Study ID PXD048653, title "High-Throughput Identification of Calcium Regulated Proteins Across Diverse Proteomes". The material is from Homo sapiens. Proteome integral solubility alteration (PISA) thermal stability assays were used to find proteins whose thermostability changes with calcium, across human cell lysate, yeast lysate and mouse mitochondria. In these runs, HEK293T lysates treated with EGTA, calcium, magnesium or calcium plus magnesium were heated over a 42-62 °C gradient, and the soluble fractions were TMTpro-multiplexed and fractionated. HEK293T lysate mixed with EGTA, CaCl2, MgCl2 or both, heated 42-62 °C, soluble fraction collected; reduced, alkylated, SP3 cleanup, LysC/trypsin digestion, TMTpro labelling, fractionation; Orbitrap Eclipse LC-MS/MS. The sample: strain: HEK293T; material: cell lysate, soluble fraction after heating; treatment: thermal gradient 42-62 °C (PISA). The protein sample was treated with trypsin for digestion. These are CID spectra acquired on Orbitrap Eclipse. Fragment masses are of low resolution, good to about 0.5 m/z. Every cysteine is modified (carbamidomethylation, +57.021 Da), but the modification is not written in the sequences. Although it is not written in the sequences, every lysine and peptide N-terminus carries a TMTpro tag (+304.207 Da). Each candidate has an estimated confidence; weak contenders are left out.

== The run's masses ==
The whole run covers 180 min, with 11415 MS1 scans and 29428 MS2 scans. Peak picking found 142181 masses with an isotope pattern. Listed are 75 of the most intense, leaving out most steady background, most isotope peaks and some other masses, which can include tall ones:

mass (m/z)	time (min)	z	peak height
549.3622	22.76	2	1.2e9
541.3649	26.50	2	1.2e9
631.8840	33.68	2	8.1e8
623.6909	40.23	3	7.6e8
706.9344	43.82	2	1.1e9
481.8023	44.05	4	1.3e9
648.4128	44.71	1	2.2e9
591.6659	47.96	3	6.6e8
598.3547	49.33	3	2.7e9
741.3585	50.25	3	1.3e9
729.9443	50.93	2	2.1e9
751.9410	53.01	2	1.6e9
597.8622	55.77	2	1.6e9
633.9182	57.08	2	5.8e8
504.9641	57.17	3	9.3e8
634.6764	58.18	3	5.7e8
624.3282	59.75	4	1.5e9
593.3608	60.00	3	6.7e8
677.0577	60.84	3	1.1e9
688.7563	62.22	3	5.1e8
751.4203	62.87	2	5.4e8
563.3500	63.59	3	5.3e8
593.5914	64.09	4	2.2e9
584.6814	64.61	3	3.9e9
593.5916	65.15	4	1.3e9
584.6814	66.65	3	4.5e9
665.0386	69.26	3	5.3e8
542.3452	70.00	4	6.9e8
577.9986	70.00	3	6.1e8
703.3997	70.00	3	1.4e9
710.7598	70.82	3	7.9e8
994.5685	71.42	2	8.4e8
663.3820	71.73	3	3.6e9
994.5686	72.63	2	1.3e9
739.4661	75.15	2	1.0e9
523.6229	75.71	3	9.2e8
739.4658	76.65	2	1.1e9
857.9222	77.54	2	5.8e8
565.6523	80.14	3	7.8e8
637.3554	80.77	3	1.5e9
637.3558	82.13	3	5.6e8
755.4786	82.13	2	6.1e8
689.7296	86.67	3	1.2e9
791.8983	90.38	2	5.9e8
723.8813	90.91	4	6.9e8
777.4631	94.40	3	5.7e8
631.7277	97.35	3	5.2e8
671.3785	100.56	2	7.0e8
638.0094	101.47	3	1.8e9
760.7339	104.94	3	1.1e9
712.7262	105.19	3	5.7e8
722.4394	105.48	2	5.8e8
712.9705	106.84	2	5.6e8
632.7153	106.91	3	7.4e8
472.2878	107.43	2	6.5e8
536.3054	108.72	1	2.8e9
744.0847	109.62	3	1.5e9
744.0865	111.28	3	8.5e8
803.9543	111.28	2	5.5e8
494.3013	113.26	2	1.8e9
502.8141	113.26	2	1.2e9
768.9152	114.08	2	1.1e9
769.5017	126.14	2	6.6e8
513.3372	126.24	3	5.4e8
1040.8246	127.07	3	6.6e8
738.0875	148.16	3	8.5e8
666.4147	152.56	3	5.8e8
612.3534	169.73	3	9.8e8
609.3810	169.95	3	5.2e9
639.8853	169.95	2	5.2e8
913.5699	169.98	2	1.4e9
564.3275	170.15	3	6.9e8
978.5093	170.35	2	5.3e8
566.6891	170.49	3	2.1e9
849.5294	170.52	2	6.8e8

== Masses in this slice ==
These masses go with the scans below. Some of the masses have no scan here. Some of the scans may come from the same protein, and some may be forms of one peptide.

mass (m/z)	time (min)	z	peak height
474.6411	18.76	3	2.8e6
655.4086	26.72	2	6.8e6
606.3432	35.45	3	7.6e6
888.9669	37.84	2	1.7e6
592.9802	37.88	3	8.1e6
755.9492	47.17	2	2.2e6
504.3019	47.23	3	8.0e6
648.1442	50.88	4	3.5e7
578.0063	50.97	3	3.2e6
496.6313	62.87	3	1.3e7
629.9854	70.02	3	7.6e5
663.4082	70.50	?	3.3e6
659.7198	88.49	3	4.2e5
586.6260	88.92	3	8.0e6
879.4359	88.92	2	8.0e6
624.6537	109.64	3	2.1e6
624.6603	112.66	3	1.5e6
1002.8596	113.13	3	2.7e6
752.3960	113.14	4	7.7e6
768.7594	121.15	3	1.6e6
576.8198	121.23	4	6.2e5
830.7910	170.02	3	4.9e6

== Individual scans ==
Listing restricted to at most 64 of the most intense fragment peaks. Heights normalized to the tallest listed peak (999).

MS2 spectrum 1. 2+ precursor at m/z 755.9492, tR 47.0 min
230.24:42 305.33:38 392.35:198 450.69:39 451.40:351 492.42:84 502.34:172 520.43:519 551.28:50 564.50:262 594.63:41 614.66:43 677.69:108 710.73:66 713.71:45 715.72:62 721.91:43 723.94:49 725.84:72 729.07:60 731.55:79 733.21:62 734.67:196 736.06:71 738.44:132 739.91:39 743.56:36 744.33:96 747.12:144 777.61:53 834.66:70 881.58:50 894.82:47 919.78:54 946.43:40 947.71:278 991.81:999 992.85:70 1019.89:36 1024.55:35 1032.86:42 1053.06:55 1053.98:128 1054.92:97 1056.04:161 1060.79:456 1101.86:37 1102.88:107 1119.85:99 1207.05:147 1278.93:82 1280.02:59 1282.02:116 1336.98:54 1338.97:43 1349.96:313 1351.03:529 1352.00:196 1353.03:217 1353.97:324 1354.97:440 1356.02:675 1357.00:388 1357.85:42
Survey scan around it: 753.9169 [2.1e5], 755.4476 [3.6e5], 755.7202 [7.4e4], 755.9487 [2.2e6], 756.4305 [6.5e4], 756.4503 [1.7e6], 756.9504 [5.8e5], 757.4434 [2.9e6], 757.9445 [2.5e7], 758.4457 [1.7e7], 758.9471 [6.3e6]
Proposed sequence: SQPCGLLK
Chance of being right: 99%
Protein: Zinc finger FYVE domain-containing protein 16 (ZFYVE16, Q7Z3T8)
Peak annotations: b1 at 392.35; y1 at 451.40; a2 at 492.42; b2-H2O at 502.34; b2 at 520.43; y2 at 564.50; y3 at 677.69; y4 at 734.67; p-H2O++ at 747.12; b4 at 777.61; b5 at 834.66; y5 at 894.82; b6 at 947.71; y6 at 991.81; y6 isotope at 992.85; b7 at 1060.79; y7-H2O at 1101.86; y7-NH3 at 1102.88; y7 at 1119.85

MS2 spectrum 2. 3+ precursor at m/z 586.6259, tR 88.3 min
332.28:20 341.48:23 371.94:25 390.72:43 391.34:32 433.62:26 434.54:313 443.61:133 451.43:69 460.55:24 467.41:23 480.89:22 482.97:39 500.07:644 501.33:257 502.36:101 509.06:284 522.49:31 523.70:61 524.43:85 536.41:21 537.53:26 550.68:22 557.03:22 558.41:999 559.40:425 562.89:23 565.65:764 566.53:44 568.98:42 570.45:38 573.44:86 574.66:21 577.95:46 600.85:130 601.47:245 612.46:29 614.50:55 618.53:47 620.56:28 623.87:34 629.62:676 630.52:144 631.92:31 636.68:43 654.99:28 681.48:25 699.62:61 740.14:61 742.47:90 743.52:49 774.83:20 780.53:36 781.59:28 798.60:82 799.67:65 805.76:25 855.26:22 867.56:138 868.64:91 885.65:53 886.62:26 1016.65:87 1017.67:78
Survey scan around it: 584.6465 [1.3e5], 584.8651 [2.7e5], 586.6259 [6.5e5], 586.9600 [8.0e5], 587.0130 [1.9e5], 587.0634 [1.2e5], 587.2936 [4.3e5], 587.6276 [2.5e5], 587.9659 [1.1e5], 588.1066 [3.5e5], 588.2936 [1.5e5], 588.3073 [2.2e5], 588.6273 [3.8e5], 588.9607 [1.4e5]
Proposed sequence: CFSVSMLAGPNDR
Chance of being right: 99%
Protein: Ubiquitin recognition factor in ER-associated degradation protein 1 (UFD1, Q92890)
Peak annotations: y7++ at 371.94; b5++ at 443.61; y9++ at 480.89; b6-H2O++ at 500.07; y4 at 501.33; y4 isotope at 502.36; b6++ at 509.06; y5 at 558.41; y5 isotope at 559.40; b7++ at 565.65; b8++ at 600.85; b2 at 612.46; b9++ or y6 at 629.62; b3-H2O at 681.48; b3 at 699.62; y7 at 742.47; y7 isotope at 743.52; b4-H2O at 780.53; b4 at 798.60; b5-H2O at 867.56; b5-H2O isotope at 868.64; b5 at 885.65; b5 isotope at 886.62; b6 at 1016.65

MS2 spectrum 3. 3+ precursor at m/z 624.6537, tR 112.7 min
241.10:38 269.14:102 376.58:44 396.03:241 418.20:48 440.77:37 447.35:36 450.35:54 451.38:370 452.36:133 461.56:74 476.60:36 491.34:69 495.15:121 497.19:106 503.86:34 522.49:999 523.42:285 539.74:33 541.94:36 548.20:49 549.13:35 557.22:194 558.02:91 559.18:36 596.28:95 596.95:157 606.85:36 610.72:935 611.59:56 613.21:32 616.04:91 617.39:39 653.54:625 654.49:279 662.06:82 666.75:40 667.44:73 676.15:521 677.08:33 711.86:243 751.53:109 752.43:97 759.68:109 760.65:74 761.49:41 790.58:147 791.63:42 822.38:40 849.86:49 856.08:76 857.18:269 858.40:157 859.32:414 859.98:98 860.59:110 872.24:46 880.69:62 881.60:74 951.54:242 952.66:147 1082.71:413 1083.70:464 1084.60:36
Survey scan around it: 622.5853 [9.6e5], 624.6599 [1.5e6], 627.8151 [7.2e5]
Proposed sequence: WMEEAMHMAK
Chance of being right: 99%
Protein: tRNA-specific adenosine deaminase 2 (ADAT2, Q7Z6V5)
Peak annotations: y4++ at 396.03; y1 at 451.38; y1 isotope at 452.36; b1 at 491.34; y6++ at 497.19; y2 at 522.49; y2 isotope at 523.42; b6++ at 541.94; b7++ at 610.72; y3 at 653.54; y3 isotope at 654.49; b8++ at 676.15; b3 at 751.53; y4 at 790.58; y4 isotope at 791.63; b5 at 951.54; b5 isotope at 952.66; b6 at 1082.71

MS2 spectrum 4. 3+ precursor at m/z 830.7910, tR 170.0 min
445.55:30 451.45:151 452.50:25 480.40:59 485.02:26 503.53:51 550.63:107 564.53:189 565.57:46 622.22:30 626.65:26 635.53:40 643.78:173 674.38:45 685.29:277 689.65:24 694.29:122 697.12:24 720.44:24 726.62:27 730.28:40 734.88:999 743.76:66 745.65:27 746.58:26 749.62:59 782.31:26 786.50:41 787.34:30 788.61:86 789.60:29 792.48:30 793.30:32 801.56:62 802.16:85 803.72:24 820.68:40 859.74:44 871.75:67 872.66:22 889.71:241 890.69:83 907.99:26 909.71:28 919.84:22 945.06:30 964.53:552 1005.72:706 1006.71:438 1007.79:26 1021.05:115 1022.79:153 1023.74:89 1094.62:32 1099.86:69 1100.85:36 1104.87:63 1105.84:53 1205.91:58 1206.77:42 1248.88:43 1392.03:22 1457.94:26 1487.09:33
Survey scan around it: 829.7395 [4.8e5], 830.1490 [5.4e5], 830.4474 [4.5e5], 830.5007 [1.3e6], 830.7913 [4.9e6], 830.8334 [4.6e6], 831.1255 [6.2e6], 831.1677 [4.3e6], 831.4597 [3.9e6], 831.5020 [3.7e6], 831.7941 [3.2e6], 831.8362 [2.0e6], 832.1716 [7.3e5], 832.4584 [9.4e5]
Proposed sequence: VADVVTPLWTVPYAEQLER
Chance of being right: 99%
Protein: tRNA (uracil-5-)-methyltransferase homolog A (TRMT2A, Q8IZ69)
Peak annotations: y8++ at 503.53; b8++ at 550.63; b9++ at 643.78; b10-H2O++ at 685.29; b4 at 689.65; b10++ at 694.29; b11-H2O++ at 734.88; b11++ at 743.76; y6 at 745.65; b5 at 788.61; b5 isotope at 789.60; y13++ at 801.56; b6-H2O at 871.75; b6-H2O isotope at 872.66; b6 at 889.71; b6 isotope at 890.69; b15-H2O++ at 964.53; y8 at 1005.72; y8 isotope at 1006.71; b8 at 1099.86; b8 isotope at 1100.85; y9 at 1104.87; y9 isotope at 1105.84; y10 at 1205.91; y10 isotope at 1206.77

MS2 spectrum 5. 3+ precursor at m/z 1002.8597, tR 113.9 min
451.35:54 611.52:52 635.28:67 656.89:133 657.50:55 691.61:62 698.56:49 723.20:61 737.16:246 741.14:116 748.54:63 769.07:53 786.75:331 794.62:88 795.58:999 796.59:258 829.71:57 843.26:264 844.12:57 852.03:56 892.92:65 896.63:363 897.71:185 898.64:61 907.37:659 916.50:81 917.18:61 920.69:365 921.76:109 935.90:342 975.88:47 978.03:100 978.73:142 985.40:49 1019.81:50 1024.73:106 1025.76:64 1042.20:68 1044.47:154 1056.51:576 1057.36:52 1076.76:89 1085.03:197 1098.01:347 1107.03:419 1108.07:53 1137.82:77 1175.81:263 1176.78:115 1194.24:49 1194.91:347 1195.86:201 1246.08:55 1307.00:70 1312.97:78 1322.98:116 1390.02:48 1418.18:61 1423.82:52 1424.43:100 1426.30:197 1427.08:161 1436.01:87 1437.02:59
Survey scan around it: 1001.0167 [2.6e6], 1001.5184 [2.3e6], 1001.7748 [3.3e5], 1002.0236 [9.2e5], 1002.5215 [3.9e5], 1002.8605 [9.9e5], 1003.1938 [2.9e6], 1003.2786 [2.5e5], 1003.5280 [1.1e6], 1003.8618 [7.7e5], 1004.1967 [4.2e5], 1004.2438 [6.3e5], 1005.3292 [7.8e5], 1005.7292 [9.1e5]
Proposed sequence: SNELGDVGVHCVLQGLQTPSCK
Chance of being right: 99%
Protein: Ribonuclease inhibitor (RNH1, P13489)
Peak annotations: y1 at 451.35; y2 at 611.52; b10++ at 656.89; y3 at 698.56; b11++ at 737.16; b4 at 748.54; b12++ at 786.75; y4 at 795.58; y4 isotope at 796.59; b13++ at 843.26; y5 at 896.63; y5 isotope at 897.71; b14++ at 907.37; y13++ at 916.50; b6 at 920.69; b6 isotope at 921.76; b15++ at 935.90; b7 at 1019.81; y6 at 1024.73; y6 isotope at 1025.76; y16++ at 1044.47; b17++ at 1056.51; b8 at 1076.76; b18-H2O++ at 1098.01; b18++ at 1107.03; y7 at 1137.82; b9 at 1175.81; y8 at 1194.91; y8 isotope at 1195.86; b10 at 1312.97; y9 at 1322.98; y10 at 1436.01; y10 isotope at 1437.02

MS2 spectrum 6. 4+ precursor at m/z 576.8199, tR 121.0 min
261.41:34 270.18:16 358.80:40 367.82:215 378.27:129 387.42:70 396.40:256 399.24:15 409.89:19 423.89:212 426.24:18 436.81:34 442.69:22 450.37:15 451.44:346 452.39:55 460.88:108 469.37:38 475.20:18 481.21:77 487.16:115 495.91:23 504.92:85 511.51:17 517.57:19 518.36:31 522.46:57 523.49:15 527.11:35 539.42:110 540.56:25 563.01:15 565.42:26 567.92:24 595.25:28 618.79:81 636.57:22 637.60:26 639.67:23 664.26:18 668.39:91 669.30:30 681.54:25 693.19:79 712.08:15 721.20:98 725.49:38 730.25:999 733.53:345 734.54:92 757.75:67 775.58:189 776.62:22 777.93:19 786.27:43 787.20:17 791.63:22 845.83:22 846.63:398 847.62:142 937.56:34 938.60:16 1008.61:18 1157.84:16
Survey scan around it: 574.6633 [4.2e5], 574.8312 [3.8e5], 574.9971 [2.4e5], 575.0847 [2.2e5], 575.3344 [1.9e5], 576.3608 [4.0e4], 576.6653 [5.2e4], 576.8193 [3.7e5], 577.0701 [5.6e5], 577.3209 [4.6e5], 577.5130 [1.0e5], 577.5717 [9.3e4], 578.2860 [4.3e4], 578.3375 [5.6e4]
Proposed sequence: VDVDIPDVNIEGPDAK
Chance of being right: 90%
Alternative assignments: VDIDVPDVNIEGPDAK (prob. 5%)
Protein: Neuroblast differentiation-associated protein AHNAK (AHNAK, Q09666)
Peak annotations (first sequence): y5++ at 396.40; b5++ at 423.89; y1 at 451.44; y1 isotope at 452.39; y6++ at 460.88; y2 at 522.46; y2 isotope at 523.49; y8-H2O++ at 565.42; b9++ at 636.57; y3 at 637.60; y10++ at 681.54; b10++ at 693.19; y11-H2O++ at 721.20; y11++ at 730.25; b4 at 733.53; y4 at 734.54; b11++ at 757.75; y5 at 791.63; b5 at 846.63; b5 isotope at 847.62; b8 at 1157.84

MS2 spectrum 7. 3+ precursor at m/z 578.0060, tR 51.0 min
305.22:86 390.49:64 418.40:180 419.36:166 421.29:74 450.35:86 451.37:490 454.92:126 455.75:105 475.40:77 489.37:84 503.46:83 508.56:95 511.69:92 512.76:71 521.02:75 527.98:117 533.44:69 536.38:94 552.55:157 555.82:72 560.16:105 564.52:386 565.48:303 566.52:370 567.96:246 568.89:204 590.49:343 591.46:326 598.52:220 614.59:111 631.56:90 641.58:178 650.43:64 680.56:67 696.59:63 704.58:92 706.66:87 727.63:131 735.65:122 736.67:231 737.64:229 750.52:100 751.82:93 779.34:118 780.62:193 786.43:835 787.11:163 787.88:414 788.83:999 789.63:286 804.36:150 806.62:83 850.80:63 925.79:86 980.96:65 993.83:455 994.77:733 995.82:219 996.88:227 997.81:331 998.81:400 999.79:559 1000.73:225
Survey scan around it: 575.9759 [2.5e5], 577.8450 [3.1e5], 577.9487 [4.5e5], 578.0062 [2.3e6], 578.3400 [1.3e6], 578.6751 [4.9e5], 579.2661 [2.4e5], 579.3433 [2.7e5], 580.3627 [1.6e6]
Proposed sequence: RGIPNYEFK
Chance of being right: 90%
Protein: Ubiquitin recognition factor in ER-associated degradation protein 1 (UFD1, Q92890)
Peak annotations: y1 at 451.37; b6++ at 503.46; b7++ at 567.96; y2 at 598.52; b3 at 631.56; b8++ at 641.58; y3 at 727.63

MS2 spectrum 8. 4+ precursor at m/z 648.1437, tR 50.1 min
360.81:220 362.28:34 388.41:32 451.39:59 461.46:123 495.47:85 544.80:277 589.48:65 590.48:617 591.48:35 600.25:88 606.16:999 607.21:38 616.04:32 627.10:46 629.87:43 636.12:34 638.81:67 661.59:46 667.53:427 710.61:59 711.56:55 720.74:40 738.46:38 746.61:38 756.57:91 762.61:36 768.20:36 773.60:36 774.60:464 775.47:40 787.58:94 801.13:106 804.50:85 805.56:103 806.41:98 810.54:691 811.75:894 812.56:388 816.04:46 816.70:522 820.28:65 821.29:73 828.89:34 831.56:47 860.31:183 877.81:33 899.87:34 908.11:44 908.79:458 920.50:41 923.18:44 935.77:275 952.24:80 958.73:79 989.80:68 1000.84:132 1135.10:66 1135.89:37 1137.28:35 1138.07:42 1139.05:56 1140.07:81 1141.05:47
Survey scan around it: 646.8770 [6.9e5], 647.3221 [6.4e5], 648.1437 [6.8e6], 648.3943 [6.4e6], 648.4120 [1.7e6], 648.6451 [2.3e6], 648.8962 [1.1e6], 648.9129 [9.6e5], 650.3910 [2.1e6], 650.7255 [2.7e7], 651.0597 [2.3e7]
Proposed sequence: GVEPSPSPIKPGDIKR
Chance of being right: 99%
Protein: Ubiquitin recognition factor in ER-associated degradation protein 1 (UFD1, Q92890)
Peak annotations: y3++ at 360.81; b1 at 362.28; b2 at 461.46; y6++ at 495.47; y9+++ at 544.80; y2-H2O at 589.48; b3 at 590.48; b3 isotope at 591.48; y11+++ at 606.16; y13+++ at 667.53; y3 at 720.74; b5-H2O at 756.57; y8++ at 768.20; b5 at 774.60; b5 isotope at 775.47; b10++ at 801.13; y9++ at 816.70; y10++ at 860.31; y11++ at 908.79; b13++ at 935.77; y12++ at 952.24; b7 at 958.73; y6 at 989.80; y13++ at 1000.84

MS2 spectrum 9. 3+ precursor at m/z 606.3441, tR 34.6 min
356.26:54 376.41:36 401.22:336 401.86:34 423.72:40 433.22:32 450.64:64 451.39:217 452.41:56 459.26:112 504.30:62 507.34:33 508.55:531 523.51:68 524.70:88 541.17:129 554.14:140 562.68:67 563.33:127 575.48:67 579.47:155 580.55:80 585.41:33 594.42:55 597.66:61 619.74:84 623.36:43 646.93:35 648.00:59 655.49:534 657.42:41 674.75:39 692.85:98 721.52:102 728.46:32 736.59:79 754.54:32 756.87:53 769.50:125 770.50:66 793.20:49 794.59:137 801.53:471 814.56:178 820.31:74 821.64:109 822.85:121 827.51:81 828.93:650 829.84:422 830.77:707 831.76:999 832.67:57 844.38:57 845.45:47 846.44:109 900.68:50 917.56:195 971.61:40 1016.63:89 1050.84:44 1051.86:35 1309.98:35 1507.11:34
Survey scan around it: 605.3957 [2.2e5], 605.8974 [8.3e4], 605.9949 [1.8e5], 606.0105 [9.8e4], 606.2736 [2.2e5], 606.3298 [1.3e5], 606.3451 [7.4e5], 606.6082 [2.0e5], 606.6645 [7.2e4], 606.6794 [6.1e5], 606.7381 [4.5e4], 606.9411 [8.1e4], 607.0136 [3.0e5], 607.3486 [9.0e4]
Proposed sequence: AFSGSGNRLDGK
Chance of being right: 99%
Protein: Ubiquitin recognition factor in ER-associated degradation protein 1 (UFD1, Q92890)
Peak annotations: b1 at 376.41; y1-H2O at 433.22; y1 at 451.39; y1 isotope at 452.41; y2 at 508.55; b8++ at 541.17; y3 at 623.36; y10++ at 648.00; b10++ at 655.49; y11++ at 721.52; b5 at 754.54

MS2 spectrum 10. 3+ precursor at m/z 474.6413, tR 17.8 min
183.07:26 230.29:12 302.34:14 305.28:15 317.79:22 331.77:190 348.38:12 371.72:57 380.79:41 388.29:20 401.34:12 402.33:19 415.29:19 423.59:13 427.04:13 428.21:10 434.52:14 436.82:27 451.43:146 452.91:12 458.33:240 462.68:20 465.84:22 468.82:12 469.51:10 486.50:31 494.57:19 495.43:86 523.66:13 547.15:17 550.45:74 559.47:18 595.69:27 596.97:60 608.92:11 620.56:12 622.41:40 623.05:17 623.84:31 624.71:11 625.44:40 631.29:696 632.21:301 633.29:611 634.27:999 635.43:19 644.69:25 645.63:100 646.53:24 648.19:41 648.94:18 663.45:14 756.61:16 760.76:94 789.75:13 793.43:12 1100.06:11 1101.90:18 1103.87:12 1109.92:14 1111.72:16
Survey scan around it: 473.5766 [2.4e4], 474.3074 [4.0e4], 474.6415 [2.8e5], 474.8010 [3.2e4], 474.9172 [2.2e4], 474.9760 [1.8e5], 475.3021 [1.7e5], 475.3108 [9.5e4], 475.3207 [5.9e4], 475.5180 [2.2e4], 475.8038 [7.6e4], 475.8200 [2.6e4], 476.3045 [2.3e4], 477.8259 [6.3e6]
Proposed sequence: NSRPLVK
Chance of being right: 95%
Protein: Ubiquitin recognition factor in ER-associated degradation protein 1 (UFD1, Q92890)
Peak annotations: b3++ at 331.77; b5++ at 436.82; y1 at 451.43; b6++ at 486.50; y2 at 550.45; a3 at 634.27; y3-H2O or b3-NH3 at 645.63; y4 at 760.76

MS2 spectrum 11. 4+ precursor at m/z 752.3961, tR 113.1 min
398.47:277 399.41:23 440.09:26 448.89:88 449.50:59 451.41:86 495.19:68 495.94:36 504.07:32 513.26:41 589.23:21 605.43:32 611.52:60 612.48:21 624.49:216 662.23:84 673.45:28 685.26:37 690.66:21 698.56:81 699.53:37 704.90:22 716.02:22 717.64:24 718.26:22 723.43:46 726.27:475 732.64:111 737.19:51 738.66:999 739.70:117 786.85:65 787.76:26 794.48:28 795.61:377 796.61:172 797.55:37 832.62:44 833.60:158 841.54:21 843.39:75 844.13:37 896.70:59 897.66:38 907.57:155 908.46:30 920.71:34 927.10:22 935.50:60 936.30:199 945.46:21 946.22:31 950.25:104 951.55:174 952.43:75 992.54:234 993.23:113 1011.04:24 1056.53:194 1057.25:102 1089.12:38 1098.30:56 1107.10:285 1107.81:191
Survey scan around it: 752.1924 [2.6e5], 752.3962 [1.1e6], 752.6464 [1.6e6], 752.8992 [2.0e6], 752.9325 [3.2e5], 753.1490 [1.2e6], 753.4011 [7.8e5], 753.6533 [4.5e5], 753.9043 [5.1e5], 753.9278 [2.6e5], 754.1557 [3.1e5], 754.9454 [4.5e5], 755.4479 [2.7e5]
Same neutral mass as scan 5, in a different charge state. Shared peaks include scan 5's b6, b11++, b17++, y1, y2, y3, y4 and y5.
Proposed sequence: SNELGDVGVHCVLQGLQTPSCK
Chance of being right: 99%
Protein: Ribonuclease inhibitor (RNH1, P13489)
Peak annotations: y4++ at 398.47; y5++ at 448.89; y1 at 451.41; y2 at 611.52; y2 isotope at 612.48; y9++ at 662.23; y3 at 698.56; y3 isotope at 699.53; b11++ at 737.19; y4 at 795.61; y4 isotope at 796.61; y5 at 896.70; y5 isotope at 897.66; b6 at 920.71; b17++ at 1056.53

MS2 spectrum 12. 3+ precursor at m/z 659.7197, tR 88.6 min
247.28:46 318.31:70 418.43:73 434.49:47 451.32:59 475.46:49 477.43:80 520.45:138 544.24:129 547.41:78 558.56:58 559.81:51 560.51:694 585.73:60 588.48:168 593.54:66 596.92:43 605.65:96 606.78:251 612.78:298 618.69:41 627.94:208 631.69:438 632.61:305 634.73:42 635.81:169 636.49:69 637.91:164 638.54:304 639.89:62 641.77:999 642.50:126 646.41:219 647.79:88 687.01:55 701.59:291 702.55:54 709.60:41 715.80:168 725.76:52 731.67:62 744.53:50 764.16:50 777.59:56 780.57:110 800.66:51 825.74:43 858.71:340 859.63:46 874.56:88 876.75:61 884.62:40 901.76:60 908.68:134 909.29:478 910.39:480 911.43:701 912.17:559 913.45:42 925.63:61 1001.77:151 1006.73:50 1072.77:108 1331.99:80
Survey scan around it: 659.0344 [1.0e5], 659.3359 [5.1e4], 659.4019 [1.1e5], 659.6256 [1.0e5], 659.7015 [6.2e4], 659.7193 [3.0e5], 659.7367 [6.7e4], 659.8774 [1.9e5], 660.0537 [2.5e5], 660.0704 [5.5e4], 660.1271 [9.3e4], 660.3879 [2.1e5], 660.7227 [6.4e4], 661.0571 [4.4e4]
Proposed sequence: LEVPDMNIRGPK
Chance of being right: 99%
Protein: Neuroblast differentiation-associated protein AHNAK (AHNAK, Q09666)
Peak annotations: b1 at 418.43; y1 at 451.32; b2 at 547.41; y7++ at 560.51; y3-NH3 at 588.48; y3 at 605.65; b3 at 646.41; b9++ at 687.01; y10++ or b10++ at 715.80; y4-NH3 at 744.53; b11++ at 764.16; y11++ at 780.57; b5 at 858.71; b5 isotope at 859.63; y5 at 874.56

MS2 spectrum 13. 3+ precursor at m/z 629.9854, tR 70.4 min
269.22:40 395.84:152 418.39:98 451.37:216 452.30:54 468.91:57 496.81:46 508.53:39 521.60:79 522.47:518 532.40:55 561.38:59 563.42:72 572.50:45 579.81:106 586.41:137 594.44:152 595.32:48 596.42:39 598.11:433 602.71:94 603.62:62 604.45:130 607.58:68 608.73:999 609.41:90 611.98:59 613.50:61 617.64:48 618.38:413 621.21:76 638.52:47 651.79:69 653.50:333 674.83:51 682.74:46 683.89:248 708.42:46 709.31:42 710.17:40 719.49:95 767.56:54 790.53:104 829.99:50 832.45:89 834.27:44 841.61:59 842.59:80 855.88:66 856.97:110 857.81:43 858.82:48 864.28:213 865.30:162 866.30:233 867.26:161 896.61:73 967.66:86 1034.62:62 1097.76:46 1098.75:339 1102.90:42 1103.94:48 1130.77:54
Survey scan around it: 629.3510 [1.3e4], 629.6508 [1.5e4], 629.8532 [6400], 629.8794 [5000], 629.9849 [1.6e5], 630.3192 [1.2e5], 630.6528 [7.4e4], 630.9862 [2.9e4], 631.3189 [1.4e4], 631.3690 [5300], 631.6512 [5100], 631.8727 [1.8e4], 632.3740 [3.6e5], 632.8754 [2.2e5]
Relative to scan 3, this peptide measures about 16.00 Da heavier. Recurring here: that scan's y1, y2, y3, y4, y4++ and y6++. Shifted by that mass, divided by the ion's charge: that scan's b3 to 767.56, b5 to 967.66, b6 to 1098.75, b7++ to 618.38, b8++ to 683.89.
Proposed sequence: WM(ox)EEAMHMAK
Chance of being right: 98%
Protein: tRNA-specific adenosine deaminase 2 (ADAT2, Q7Z6V5)
Peak annotations: y4++ at 395.84; y1 at 451.37; y1 isotope at 452.30; y6++ at 496.81; y2 at 522.47; y7++ at 561.38; b7-H2O++ at 609.41; b7++ at 618.38; b2 at 638.52; y3 at 653.50; b8++ at 683.89; b9++ at 719.49; b3 at 767.56; y4 at 790.53; b4 at 896.61; b5 at 967.66; b6 at 1098.75

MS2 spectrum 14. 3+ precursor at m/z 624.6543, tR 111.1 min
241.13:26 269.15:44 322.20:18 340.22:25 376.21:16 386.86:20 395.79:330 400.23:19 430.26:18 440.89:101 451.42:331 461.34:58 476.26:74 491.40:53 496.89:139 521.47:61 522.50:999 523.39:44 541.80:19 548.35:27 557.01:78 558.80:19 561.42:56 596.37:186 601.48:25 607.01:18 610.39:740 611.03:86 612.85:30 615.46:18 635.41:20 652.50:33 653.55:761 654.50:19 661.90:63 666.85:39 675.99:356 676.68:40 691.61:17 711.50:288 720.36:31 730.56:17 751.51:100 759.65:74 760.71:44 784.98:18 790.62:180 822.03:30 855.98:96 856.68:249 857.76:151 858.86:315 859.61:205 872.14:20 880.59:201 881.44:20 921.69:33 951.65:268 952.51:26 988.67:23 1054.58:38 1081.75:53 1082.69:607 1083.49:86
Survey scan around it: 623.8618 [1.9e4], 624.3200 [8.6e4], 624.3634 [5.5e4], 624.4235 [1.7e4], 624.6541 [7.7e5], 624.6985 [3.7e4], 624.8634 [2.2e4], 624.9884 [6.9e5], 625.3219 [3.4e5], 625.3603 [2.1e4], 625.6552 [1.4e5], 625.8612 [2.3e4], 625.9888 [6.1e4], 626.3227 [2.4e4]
The same precursor as scan 3, but 2 min earlier. Shared peaks include scan 3's b7++, b8++, y1, y2, y3, y4, y4++ and y6++.
Proposed sequence: WMEEAMHMAK
Chance of being right: 99%
Protein: tRNA-specific adenosine deaminase 2 (ADAT2, Q7Z6V5)
Peak annotations: y4++ at 395.79; b4++ at 440.89; y1 at 451.42; b1 at 491.40; y6++ at 496.89; y2 at 522.50; y2 isotope at 523.39; y7++ at 561.42; b7-H2O++ at 601.48; b7++ at 610.39; y3 at 653.55; y3 isotope at 654.50; b8++ at 675.99; b9++ at 711.50; b3 at 751.51; y4 at 790.62; b4 at 880.59; b4 isotope at 881.44; y5 at 921.69; b5 at 951.65; b5 isotope at 952.51; b6 at 1082.69; b6 isotope at 1083.49

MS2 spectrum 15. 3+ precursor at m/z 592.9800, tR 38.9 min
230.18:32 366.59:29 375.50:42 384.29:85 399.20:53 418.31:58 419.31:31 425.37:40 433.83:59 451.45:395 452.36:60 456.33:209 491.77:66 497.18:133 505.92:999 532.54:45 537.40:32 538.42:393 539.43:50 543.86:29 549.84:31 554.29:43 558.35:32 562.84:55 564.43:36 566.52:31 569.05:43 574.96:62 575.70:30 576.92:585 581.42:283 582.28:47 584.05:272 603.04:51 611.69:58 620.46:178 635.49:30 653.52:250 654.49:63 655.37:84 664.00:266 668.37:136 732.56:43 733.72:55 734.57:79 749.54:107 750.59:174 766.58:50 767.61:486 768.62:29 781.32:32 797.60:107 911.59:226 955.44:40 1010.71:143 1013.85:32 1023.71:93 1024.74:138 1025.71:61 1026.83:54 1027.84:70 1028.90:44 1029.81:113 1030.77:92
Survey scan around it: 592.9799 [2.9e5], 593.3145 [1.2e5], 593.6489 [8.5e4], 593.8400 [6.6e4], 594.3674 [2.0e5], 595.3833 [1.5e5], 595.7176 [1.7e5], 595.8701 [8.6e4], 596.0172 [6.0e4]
Proposed sequence: SFEENVNDSK
Chance of being right: 99%
Protein: Zinc finger FYVE domain-containing protein 16 (ZFYVE16, Q7Z3T8)
Peak annotations: y4++ at 384.29; y5++ at 433.83; y1 at 451.45; y1 isotope at 452.36; b5++ at 456.33; b6-H2O++ at 497.18; b6++ at 505.92; y2 at 538.42; y3-H2O at 635.49; y3 at 653.52; y3 isotope at 654.49; b9++ at 664.00; b3 at 668.37; y4-H2O at 749.54; y4-NH3 at 750.59; y4 at 767.61; y4 isotope at 768.62; b4 at 797.60; b5 at 911.59; b6 at 1010.71

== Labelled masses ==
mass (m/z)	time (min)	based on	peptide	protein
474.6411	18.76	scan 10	NSRPLVK	UFD1
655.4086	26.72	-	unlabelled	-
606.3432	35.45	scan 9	AFSGSGNRLDGK	UFD1
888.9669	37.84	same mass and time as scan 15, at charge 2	SFEENVNDSK	ZFYVE16
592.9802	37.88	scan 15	SFEENVNDSK	ZFYVE16
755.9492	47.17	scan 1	SQPCGLLK	ZFYVE16
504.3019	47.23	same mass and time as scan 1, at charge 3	SQPCGLLK	ZFYVE16
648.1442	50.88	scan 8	GVEPSPSPIKPGDIKR	UFD1
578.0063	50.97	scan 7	RGIPNYEFK	UFD1
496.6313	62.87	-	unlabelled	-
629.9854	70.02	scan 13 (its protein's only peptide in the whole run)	WM(ox)EEAMHMAK	ADAT2 (rests on one peptide)
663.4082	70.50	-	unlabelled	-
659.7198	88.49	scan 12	LEVPDMNIRGPK	AHNAK
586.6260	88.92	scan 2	CFSVSMLAGPNDR	UFD1
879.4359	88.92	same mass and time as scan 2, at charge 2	CFSVSMLAGPNDR	UFD1
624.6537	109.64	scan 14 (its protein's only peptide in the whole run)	WMEEAMHMAK	ADAT2 (rests on one peptide)
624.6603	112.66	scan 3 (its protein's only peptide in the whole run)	WMEEAMHMAK	ADAT2 (rests on one peptide)
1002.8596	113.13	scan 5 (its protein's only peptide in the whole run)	SNELGDVGVHCVLQGLQTPSCK	RNH1 (rests on one peptide)
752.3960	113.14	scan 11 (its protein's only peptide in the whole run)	SNELGDVGVHCVLQGLQTPSCK	RNH1 (rests on one peptide)
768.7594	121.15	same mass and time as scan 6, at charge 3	VDVDIPDVNIEGPDAK	AHNAK
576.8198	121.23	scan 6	VDVDIPDVNIEGPDAK	AHNAK
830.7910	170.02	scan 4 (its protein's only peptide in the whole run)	VADVVTPLWTVPYAEQLER	TRMT2A (rests on one peptide)

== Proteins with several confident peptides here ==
- Scans 1 and 15: 2 peptides of Zinc finger FYVE domain-containing protein 16 (ZFYVE16, Q7Z3T8). These scans cover residues 266-273 and 549-558 of its 1539 residues.
- Scans 2, 7, 8, 9 and 10: 5 peptides of Ubiquitin recognition factor in ER-associated degradation protein 1 (UFD1, Q92890). These scans cover residues 25-37, 227-238, 241-264 and 273-279 of its 307 residues.
- Scans 6 and 12: 2 peptides of Neuroblast differentiation-associated protein AHNAK (AHNAK, Q09666). These scans cover residues 2482-2493 and 4816-4831 of its 5890 residues.